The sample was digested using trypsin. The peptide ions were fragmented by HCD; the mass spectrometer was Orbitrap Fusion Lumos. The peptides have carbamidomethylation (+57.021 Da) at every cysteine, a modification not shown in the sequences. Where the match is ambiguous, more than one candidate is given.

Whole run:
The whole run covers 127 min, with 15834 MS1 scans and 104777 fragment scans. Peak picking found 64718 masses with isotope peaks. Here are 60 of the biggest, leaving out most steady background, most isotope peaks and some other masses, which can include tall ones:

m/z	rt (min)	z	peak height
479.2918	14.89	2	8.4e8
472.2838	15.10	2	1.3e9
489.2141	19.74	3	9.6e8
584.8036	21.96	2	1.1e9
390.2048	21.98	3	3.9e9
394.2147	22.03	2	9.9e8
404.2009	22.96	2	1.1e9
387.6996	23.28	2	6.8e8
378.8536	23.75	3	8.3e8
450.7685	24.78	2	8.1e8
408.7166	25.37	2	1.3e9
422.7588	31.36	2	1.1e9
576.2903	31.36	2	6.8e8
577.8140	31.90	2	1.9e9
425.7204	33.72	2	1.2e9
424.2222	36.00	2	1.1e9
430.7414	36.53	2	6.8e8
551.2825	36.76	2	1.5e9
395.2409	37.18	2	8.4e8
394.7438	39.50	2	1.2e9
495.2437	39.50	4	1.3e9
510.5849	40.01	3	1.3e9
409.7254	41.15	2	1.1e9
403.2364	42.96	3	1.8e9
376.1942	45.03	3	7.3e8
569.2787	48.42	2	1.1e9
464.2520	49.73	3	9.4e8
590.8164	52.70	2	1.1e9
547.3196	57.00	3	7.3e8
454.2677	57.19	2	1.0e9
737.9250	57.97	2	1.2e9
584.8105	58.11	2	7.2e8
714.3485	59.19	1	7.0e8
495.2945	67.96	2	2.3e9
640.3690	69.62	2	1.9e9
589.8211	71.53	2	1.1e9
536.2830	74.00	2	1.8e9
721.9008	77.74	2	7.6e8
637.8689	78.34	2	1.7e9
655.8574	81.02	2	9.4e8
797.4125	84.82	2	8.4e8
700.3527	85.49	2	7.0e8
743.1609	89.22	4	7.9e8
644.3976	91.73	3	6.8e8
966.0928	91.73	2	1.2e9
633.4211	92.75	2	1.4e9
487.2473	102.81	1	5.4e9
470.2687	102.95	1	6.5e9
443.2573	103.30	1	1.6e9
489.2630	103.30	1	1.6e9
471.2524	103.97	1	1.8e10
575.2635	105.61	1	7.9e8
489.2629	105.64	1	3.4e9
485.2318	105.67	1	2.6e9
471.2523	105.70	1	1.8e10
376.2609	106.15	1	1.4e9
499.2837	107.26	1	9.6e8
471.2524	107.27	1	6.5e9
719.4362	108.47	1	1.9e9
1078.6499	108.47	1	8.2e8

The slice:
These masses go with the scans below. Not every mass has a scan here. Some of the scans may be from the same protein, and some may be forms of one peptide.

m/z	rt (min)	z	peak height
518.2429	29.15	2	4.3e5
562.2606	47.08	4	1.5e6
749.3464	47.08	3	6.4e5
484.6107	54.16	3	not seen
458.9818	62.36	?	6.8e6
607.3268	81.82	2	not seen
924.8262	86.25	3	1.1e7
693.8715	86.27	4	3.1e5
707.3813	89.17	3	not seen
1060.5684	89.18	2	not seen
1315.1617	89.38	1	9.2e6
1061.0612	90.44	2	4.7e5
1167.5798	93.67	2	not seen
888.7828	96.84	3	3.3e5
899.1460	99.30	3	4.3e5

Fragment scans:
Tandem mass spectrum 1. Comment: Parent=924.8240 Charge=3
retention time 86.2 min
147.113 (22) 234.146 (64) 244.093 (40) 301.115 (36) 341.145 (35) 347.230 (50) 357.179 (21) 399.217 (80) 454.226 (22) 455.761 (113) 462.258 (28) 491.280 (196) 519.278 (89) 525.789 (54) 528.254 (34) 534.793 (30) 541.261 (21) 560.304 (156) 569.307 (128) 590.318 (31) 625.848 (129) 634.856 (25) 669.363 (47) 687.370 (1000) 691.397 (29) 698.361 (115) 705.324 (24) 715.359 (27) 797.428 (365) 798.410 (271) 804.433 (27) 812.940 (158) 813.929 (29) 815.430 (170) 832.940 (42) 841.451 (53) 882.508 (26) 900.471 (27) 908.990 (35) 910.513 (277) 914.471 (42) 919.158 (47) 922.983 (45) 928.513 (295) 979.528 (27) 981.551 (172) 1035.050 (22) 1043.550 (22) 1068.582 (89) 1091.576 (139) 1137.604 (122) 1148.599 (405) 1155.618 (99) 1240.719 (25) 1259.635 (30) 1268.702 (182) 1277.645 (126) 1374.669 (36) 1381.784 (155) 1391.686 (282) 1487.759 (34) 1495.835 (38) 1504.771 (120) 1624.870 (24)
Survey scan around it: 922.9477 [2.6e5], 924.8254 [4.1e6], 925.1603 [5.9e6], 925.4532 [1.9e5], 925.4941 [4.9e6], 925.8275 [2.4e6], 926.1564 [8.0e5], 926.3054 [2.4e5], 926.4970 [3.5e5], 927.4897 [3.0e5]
Possible identities:
1. NRQEGLVIASSLLNEGYLQPAGDLSK | 99%
Peaks accounted for: 147.113 (y1) | 234.146 (y2) | 347.230 (y3) | 462.258 (y4) | 519.278 (y5) | 590.318 (y6) | 687.370 (y7) | 815.430 (y8) | 928.513 (y9) | 1091.576 (y10) | 1148.599 (y11) | 1277.645 (y12) | 1391.686 (y13) | 1504.771 (y14) | 528.254 (b4) | 698.361 (b6) | 797.428 (b7) | 910.513 (b8) | 455.761 (b8 2+) | 981.551 (b9) | 491.280 (b9 2+) | 1068.582 (b10) | 534.793 (b10 2+) | 1155.618 (b11) | 1268.702 (b12) | 634.856 (b12 2+) | 1381.784 (b13) | 691.397 (b13 2+) | 1495.835 (b14) | 1624.870 (b15) | 812.940 (b15 2+) | 841.451 (b16 2+) | 922.983 (b17 2+) | 979.528 (b18 2+) | 1043.550 (b19 2+) | 669.363 (y7-H2O) | 798.410 (y8-NH3) | 1259.635 (y12-H2O) | 1374.669 (y13-NH3) | 525.789 (b10-H2O 2+) | 1137.604 (b11-H2O) | 569.307 (b11-H2O 2+) | 625.848 (b12-H2O 2+) | 804.433 (b15-NH3 2+) | 832.940 (b16-NH3 2+) | 914.471 (b17-NH3 2+) | 1035.050 (b19-NH3 2+) | 919.158 (p-NH3 3+) | 244.093 (int NE) | 301.115 (int NEG) | 341.145 (int PAGD) | 357.179 (int LNE) | 541.261 (int PAGDLS)

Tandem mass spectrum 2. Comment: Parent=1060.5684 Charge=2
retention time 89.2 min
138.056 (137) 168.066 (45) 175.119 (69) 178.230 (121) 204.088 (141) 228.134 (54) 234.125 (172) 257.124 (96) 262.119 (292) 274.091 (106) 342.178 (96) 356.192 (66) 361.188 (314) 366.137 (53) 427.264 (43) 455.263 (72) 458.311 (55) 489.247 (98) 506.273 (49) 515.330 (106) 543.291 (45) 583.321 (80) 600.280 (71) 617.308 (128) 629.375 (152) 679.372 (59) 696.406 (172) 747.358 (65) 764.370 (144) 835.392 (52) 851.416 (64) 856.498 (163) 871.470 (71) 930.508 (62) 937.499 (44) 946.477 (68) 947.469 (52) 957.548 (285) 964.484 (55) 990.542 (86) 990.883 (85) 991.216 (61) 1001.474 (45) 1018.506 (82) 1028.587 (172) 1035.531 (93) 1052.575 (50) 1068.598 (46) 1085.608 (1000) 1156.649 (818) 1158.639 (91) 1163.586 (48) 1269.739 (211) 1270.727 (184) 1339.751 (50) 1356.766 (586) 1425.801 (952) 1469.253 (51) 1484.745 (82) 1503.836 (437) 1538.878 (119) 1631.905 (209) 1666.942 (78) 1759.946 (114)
Possible identities:
1. NFVQQFSLAGATNLNGGLLR | 99%
Peaks accounted for: 175.119 (y1) | 458.311 (y4) | 515.330 (y5) | 629.375 (y6) | 856.498 (y8) | 957.548 (y9) | 1028.587 (y10) | 1085.608 (y11) | 1156.649 (y12) | 1269.739 (y13) | 1356.766 (y14) | 1503.836 (y15) | 1631.905 (y16) | 1759.946 (y17) | 262.119 (b2) | 361.188 (b3) | 489.247 (b4) | 617.308 (b5) | 764.370 (b6) | 851.416 (b7) | 964.484 (b8) | 1035.531 (b9) | 1163.586 (b11) | 1339.751 (y14-NH3) | 871.470 (y17-H2O 2+) | 600.280 (b5-NH3) | 747.358 (b6-NH3) | 946.477 (b8-H2O) | 947.469 (b8-NH3) | 1018.506 (b9-NH3) | 234.125 (a2) | 228.134 (int VQ) | 257.124 (int QQ) | 342.178 (int NLN) | 356.192 (int VQQ)

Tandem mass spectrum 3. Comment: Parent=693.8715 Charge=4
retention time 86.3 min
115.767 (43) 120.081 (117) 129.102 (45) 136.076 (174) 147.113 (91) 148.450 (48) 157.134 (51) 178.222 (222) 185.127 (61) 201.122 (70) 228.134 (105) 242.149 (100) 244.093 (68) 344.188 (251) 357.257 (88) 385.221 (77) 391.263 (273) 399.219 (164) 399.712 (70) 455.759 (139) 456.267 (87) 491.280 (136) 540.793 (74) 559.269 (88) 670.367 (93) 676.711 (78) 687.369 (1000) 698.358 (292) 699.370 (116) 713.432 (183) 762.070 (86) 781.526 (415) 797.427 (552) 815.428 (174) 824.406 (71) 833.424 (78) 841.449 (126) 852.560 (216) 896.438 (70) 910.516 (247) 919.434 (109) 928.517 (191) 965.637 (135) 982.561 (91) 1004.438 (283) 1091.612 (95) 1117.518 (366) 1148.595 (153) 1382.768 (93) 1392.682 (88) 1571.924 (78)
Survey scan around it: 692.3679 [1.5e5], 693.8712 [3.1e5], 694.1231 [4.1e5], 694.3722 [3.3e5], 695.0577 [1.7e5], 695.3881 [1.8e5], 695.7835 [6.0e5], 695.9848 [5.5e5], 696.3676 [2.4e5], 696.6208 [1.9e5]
Same neutral mass as scan 1, in a different charge state and at about the same time. The peaks in common include scan 1's b8 2+, b9 2+, b16 2+, y1, y7, y8, y9 and y11.
Possible identities:
1. NRQEGLVIASSLLNEGYLQPAGDLSK | 90%
Peaks accounted for: 147.113 (y1) | 687.369 (y7) | 344.188 (y7 2+) | 815.428 (y8) | 928.517 (y9) | 1148.595 (y11) | 698.358 (b6) | 797.427 (b7) | 399.219 (b7 2+) | 910.516 (b8) | 455.759 (b8 2+) | 491.280 (b9 2+) | 841.449 (b16 2+) | 129.102 (y1-H2O) | 670.367 (a6) | 157.134 (int IA-CO) | 185.127 (int IA) | 201.122 (int SL) | 228.134 (int LN) | 242.149 (int LQ) | 244.093 (int NE) | 136.076 (imm Y)

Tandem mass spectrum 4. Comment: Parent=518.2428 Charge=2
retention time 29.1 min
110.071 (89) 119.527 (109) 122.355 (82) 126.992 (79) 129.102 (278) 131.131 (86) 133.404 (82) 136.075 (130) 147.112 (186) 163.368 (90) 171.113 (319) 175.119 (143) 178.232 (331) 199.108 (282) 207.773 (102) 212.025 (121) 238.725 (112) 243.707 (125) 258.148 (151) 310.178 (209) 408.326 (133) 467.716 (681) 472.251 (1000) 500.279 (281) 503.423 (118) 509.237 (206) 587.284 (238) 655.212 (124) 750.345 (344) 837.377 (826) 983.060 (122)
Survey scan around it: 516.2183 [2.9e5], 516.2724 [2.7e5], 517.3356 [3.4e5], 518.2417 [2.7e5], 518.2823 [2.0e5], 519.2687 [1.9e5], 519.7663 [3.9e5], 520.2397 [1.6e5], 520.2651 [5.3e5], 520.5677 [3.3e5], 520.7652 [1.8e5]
Possible identities:
1. TPSYDPAER | 99%
Peaks accounted for: 175.119 (y1) | 472.251 (y4) | 587.284 (y5) | 750.345 (y6) | 837.377 (y7) | 467.716 (y8 2+) | 199.108 (b2) | 171.113 (a2) | 258.148 (a3) | 509.237 (p-H2O 2+) | 136.075 (imm Y)

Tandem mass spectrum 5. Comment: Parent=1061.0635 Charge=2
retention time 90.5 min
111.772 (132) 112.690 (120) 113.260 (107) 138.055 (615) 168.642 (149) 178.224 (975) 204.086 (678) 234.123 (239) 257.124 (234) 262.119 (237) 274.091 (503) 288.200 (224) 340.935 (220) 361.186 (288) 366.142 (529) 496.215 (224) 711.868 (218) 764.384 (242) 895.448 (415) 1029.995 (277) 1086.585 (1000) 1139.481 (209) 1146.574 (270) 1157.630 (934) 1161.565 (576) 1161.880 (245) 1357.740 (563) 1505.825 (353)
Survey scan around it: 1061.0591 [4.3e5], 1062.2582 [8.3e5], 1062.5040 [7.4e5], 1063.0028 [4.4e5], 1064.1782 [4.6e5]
Relative to scan 2, this peptide measures about 0.99 Da heavier. The peaks in common include scan 2's b2 and b3. Moved by the same mass: scan 2's y11 to 1086.585, y12 to 1157.630, y14 to 1357.740.
Possible identities:
1. NFVQQFSLAGATNLN(+0.98)GGLLR | 65%
2. NFVQQFSLAGATN(+0.98)LNGGLLR | 20%
3. something else | 15%
Peaks accounted for (best match): 288.200 (y2) | 1086.585 (y11) | 1157.630 (y12) | 1357.740 (y14) | 262.119 (b2) | 361.186 (b3) | 234.123 (a2)

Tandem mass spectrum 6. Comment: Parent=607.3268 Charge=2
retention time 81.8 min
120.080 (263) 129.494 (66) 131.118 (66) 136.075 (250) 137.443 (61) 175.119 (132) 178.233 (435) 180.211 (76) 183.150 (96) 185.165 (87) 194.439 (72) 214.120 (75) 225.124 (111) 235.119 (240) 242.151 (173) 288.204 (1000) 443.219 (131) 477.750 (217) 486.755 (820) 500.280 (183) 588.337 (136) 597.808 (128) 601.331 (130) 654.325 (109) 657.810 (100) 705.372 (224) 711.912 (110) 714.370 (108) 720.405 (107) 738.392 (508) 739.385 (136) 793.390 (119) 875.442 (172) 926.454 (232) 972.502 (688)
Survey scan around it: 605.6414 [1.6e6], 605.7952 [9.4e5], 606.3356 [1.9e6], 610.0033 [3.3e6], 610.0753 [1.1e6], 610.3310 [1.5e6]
Possible identities:
1. IQPHHTPDLR | 99%
Peaks accounted for: 175.119 (y1) | 288.204 (y2) | 500.280 (y4) | 601.331 (y5) | 738.392 (y6) | 875.442 (y7) | 972.502 (y8) | 486.755 (y8 2+) | 242.151 (b2) | 714.370 (b6) | 926.454 (b8) | 477.750 (y8-H2O 2+) | 225.124 (b2-NH3) | 235.119 (int PH)

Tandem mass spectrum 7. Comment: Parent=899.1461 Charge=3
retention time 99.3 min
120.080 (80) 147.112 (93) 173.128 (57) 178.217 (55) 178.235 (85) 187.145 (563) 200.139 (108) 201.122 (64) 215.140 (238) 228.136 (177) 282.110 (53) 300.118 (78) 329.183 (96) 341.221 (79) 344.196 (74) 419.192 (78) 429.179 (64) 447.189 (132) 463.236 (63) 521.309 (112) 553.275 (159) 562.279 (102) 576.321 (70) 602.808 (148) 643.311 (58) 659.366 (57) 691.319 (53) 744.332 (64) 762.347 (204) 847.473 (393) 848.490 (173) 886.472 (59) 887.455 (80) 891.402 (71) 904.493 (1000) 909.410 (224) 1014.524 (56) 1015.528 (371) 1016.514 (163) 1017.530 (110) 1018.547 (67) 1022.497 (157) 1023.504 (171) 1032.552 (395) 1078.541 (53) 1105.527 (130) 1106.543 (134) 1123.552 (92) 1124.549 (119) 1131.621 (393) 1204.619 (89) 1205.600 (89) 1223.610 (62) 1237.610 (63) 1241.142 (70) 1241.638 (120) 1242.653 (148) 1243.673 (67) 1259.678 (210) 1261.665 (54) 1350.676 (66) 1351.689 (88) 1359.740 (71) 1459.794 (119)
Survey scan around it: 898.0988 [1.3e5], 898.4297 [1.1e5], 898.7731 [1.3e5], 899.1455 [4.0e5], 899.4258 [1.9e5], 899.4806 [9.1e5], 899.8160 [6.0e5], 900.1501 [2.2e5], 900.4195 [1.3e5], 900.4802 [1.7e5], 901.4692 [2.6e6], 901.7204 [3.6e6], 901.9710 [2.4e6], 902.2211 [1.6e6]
Possible identities:
1. TIPDSFPFAFITVQVQGPTQNFIK | 90%
Peaks accounted for: 147.112 (y1) | 521.309 (y4) | 847.473 (y7) | 904.493 (y8) | 1032.552 (y9) | 1131.621 (y10) | 1259.678 (y11) | 1459.794 (y13) | 1241.142 (y22 2+) | 215.140 (b2) | 1123.552 (b10) | 1015.528 (y9-NH3) | 1242.653 (y11-NH3) | 643.311 (b6-H2O) | 187.145 (a2) | 173.128 (int TV-CO) | 200.139 (int VQ-CO) | 201.122 (int TV) | 228.136 (int VQ) | 282.110 (int PDS-H2O) | 300.118 (int PDS) | 329.183 (int TVQ) | 447.189 (int PDSF) | 463.236 (int FPFA) | 576.321 (int PFAFI) | 120.080 (imm F) | 1124.549 (b10 isotope) | 1241.638 (y22 2+ isotope)

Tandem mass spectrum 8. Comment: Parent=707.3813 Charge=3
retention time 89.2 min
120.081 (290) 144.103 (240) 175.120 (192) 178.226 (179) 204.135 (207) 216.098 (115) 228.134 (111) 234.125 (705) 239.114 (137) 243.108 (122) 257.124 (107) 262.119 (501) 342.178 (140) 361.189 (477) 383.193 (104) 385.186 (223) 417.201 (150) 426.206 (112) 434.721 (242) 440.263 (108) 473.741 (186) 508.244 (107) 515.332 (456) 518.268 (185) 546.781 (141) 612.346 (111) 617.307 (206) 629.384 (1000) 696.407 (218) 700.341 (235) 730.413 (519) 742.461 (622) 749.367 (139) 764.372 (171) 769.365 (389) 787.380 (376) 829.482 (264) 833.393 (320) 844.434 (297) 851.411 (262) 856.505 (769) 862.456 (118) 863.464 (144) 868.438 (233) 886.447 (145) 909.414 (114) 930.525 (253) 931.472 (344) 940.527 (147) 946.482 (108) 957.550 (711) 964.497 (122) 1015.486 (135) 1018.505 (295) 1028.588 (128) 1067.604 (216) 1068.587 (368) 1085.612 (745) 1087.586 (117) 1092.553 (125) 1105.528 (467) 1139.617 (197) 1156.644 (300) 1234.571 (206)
The same neutral mass as scan 2, in a different charge state and at about the same time. The peaks in common include scan 2's b8, y1, y5, y8, y9, y10, y11 and y12.
Possible identities:
1. NFVQQFSLAGATNLNGGLLR | 99%
Peaks accounted for: 175.120 (y1) | 515.332 (y5) | 742.461 (y7) | 856.505 (y8) | 957.550 (y9) | 1028.588 (y10) | 1085.612 (y11) | 1156.644 (y12) | 262.119 (b2) | 361.189 (b3) | 617.307 (b5) | 764.372 (b6) | 851.411 (b7) | 964.497 (b8) | 1092.553 (b10) | 612.346 (y6-NH3) | 940.527 (y9-NH3) | 1067.604 (y11-H2O) | 1068.587 (y11-NH3) | 1139.617 (y12-NH3) | 833.393 (b7-H2O) | 946.482 (b8-H2O) | 1018.505 (b9-NH3) | 234.125 (a2) | 216.098 (int TN) | 228.134 (int VQ) | 257.124 (int QQ) | 342.178 (int NLN) | 120.081 (imm F)

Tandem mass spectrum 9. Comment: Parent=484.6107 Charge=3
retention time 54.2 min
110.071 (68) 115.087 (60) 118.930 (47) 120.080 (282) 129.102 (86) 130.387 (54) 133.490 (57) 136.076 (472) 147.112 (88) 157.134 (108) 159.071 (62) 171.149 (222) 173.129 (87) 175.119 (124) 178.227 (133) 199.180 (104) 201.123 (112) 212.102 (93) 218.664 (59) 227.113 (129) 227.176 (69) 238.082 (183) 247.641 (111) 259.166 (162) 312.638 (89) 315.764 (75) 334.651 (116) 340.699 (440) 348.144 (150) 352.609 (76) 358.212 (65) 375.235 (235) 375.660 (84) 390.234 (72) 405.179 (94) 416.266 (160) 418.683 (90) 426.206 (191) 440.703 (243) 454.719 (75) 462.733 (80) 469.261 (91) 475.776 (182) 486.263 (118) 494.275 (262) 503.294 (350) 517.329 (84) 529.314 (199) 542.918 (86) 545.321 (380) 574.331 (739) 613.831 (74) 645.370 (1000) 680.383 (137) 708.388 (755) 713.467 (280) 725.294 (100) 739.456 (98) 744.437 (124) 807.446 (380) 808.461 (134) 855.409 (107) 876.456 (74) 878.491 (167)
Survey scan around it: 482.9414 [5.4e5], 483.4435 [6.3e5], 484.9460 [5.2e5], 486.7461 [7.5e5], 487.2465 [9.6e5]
Possible identities:
1. LRQFYVAAQSIR | 99%
Peaks accounted for: 175.119 (y1) | 375.235 (y3) | 503.294 (y4) | 574.331 (y5) | 645.370 (y6) | 744.437 (y7) | 545.321 (b4) | 708.388 (b5) | 807.446 (b6) | 878.491 (b7) | 358.212 (y3-NH3) | 486.263 (y4-NH3) | 517.329 (a4) | 173.129 (int SI-CO) | 201.123 (int SI) | 120.080 (imm F) | 136.076 (imm Y)

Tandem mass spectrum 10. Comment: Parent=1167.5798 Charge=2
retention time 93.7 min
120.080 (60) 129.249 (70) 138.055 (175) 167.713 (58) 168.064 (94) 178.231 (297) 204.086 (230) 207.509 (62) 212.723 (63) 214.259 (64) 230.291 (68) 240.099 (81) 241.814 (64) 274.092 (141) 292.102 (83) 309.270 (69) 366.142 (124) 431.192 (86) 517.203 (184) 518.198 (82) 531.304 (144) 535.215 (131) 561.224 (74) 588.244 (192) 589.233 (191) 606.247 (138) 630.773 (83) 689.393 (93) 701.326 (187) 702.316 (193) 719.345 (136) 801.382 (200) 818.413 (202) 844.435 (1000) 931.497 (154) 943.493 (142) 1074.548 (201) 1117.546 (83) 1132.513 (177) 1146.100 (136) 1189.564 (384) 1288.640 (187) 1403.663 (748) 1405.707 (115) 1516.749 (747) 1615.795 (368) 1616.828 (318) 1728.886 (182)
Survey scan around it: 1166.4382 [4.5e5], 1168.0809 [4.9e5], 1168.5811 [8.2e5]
Possible identities:
1. EGANYALVIDVDMVPSEGLWR | 99%
Peaks accounted for: 531.304 (y4) | 844.435 (y7) | 943.493 (y8) | 1074.548 (y9) | 1189.564 (y10) | 1288.640 (y11) | 1403.663 (y12) | 1516.749 (y13) | 1615.795 (y14) | 1728.886 (y15) | 535.215 (b5) | 606.247 (b6) | 719.345 (b7) | 818.413 (b8) | 931.497 (b9) | 240.099 (b3-H2O) | 517.203 (b5-H2O) | 518.198 (b5-NH3) | 588.244 (b6-H2O) | 589.233 (b6-NH3) | 701.326 (b7-H2O) | 702.316 (b7-NH3) | 801.382 (b8-NH3)

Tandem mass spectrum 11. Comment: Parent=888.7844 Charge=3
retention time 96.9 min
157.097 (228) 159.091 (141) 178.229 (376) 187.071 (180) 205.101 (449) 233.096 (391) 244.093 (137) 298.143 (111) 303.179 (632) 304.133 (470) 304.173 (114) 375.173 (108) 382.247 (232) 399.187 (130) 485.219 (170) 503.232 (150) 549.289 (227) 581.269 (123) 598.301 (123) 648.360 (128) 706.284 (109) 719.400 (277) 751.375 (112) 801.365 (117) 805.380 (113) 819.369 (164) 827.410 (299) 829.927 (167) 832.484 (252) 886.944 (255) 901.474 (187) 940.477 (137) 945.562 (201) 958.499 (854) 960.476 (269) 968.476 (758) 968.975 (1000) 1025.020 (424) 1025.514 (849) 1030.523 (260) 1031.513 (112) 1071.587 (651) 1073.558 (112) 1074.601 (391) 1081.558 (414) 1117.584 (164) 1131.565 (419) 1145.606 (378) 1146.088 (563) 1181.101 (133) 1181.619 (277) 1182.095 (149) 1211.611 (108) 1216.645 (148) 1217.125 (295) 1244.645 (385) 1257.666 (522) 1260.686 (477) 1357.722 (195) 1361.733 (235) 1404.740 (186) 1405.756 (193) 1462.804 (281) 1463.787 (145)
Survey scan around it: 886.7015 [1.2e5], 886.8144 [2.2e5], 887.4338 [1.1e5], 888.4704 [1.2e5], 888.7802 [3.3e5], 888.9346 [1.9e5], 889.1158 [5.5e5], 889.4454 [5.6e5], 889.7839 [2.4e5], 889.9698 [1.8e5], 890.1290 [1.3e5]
Possible identities:
1. TMAAGALLYDNWILTAAHAVYDQR | 99%
Peaks accounted for: 303.179 (y2) | 581.269 (y4) | 751.375 (y6) | 1030.523 (y9) | 1131.565 (y10) | 1244.645 (y11) | 1357.722 (y12) | 886.944 (y15 2+) | 968.476 (y16 2+) | 1025.020 (y17 2+) | 1081.558 (y18 2+) | 1145.606 (y20 2+) | 1181.101 (y21 2+) | 1216.645 (y22 2+) | 233.096 (b2) | 304.133 (b3) | 375.173 (b4) | 503.232 (b6) | 485.219 (b6-H2O) | 598.301 (b7-H2O) | 205.101 (a2) | 159.091 (imm W) | 968.975 (y16 2+ isotope) | 1025.514 (y17 2+ isotope)
Likely also present: DSITTWEILAVSLSDK (2+, m/z 889.47): 549.289 (y5) | 648.360 (y6) | 719.400 (y7) | 832.484 (y8) | 945.562 (y9) | 1260.686 (y11) | 1361.733 (y12)

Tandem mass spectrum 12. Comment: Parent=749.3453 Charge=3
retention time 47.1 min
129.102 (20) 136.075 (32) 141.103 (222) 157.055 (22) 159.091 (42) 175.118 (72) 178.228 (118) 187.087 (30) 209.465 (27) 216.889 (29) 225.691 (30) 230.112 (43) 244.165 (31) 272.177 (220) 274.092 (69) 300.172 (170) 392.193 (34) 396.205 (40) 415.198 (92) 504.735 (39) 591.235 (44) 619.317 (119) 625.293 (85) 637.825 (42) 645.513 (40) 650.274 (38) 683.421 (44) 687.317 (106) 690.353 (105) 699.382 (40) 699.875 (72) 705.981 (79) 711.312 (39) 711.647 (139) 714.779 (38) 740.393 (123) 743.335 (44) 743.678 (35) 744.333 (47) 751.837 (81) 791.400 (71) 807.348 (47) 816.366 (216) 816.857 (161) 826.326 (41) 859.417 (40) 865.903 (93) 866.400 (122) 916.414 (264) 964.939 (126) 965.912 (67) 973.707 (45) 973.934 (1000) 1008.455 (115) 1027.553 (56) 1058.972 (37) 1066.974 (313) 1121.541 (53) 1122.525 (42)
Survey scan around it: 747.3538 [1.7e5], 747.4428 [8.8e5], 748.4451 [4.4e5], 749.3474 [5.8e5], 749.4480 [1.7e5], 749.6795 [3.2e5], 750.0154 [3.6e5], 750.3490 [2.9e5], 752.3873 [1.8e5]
Possible identities:
1. IWDTVEEHDIGCTAGSGKDR | 99%
Peaks accounted for: 175.118 (y1) | 619.317 (y6) | 690.353 (y7) | 791.400 (y8) | 396.205 (y8 2+) | 1008.455 (y10) | 504.735 (y10 2+) | 1121.541 (y11) | 687.317 (y13 2+) | 751.837 (y14 2+) | 816.366 (y15 2+) | 865.903 (y16 2+) | 916.414 (y17 2+) | 973.934 (y18 2+) | 1066.974 (y19 2+) | 711.647 (y19 3+) | 300.172 (b2) | 415.198 (b3) | 807.348 (y15-H2O 2+) | 964.939 (y18-H2O 2+) | 272.177 (a2) | 743.335 (p-H2O 3+) | 743.678 (p-NH3 3+) | 230.112 (int TAG) | 159.091 (imm W) | 866.400 (y16 2+ isotope)

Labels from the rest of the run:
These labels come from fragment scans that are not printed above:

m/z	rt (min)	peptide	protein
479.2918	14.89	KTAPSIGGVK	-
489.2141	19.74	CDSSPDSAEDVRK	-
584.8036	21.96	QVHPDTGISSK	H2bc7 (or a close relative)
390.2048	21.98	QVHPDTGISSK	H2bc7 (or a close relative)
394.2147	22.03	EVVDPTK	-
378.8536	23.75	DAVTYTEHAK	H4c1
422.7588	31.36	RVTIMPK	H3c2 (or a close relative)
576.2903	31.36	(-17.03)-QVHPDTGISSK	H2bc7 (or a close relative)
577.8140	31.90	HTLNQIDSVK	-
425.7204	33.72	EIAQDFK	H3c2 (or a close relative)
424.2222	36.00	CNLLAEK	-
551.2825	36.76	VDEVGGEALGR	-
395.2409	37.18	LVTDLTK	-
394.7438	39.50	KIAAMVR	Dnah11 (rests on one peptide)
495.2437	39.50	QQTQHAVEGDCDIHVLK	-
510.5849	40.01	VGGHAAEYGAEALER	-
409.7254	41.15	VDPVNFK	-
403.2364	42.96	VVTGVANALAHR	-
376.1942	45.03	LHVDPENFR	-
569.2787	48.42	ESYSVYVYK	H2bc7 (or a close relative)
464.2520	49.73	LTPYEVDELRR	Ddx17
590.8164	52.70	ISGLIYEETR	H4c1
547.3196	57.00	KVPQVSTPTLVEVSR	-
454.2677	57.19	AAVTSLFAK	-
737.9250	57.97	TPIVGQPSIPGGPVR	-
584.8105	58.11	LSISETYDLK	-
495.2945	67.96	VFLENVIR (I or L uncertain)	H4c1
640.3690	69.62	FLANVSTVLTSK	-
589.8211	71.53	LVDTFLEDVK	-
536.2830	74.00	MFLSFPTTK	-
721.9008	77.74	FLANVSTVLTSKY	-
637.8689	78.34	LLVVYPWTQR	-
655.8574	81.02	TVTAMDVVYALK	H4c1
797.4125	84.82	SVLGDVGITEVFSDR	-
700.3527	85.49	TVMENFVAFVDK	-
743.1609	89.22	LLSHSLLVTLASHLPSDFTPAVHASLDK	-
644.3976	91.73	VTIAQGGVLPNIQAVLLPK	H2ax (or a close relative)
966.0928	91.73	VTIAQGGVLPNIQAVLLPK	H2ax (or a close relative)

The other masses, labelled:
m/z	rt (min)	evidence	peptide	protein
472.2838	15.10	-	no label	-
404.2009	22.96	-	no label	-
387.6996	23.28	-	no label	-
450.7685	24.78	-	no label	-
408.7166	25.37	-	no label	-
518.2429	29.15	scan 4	TPSYDPAER	-
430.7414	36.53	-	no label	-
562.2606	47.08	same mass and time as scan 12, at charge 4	IWDTVEEHDIGCTAGSGKDR	-
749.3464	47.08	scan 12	IWDTVEEHDIGCTAGSGKDR	-
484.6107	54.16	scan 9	LRQFYVAAQSIR	-
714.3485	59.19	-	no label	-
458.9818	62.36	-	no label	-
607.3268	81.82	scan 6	IQPHHTPDLR	-
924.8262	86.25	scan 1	NRQEGLVIASSLLNEGYLQPAGDLSK	-
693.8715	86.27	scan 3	NRQEGLVIASSLLNEGYLQPAGDLSK	-
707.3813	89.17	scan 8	NFVQQFSLAGATNLNGGLLR	-
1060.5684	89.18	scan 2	NFVQQFSLAGATNLNGGLLR	-
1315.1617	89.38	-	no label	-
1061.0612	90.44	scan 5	NFVQQFSLAGATNLN(+0.98)GGLLR (site uncertain)	-
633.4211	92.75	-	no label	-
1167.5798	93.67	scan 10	EGANYALVIDVDMVPSEGLWR	-
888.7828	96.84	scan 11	TMAAGALLYDNWILTAAHAVYDQR	-
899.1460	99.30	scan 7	TIPDSFPFAFITVQVQGPTQNFIK	-
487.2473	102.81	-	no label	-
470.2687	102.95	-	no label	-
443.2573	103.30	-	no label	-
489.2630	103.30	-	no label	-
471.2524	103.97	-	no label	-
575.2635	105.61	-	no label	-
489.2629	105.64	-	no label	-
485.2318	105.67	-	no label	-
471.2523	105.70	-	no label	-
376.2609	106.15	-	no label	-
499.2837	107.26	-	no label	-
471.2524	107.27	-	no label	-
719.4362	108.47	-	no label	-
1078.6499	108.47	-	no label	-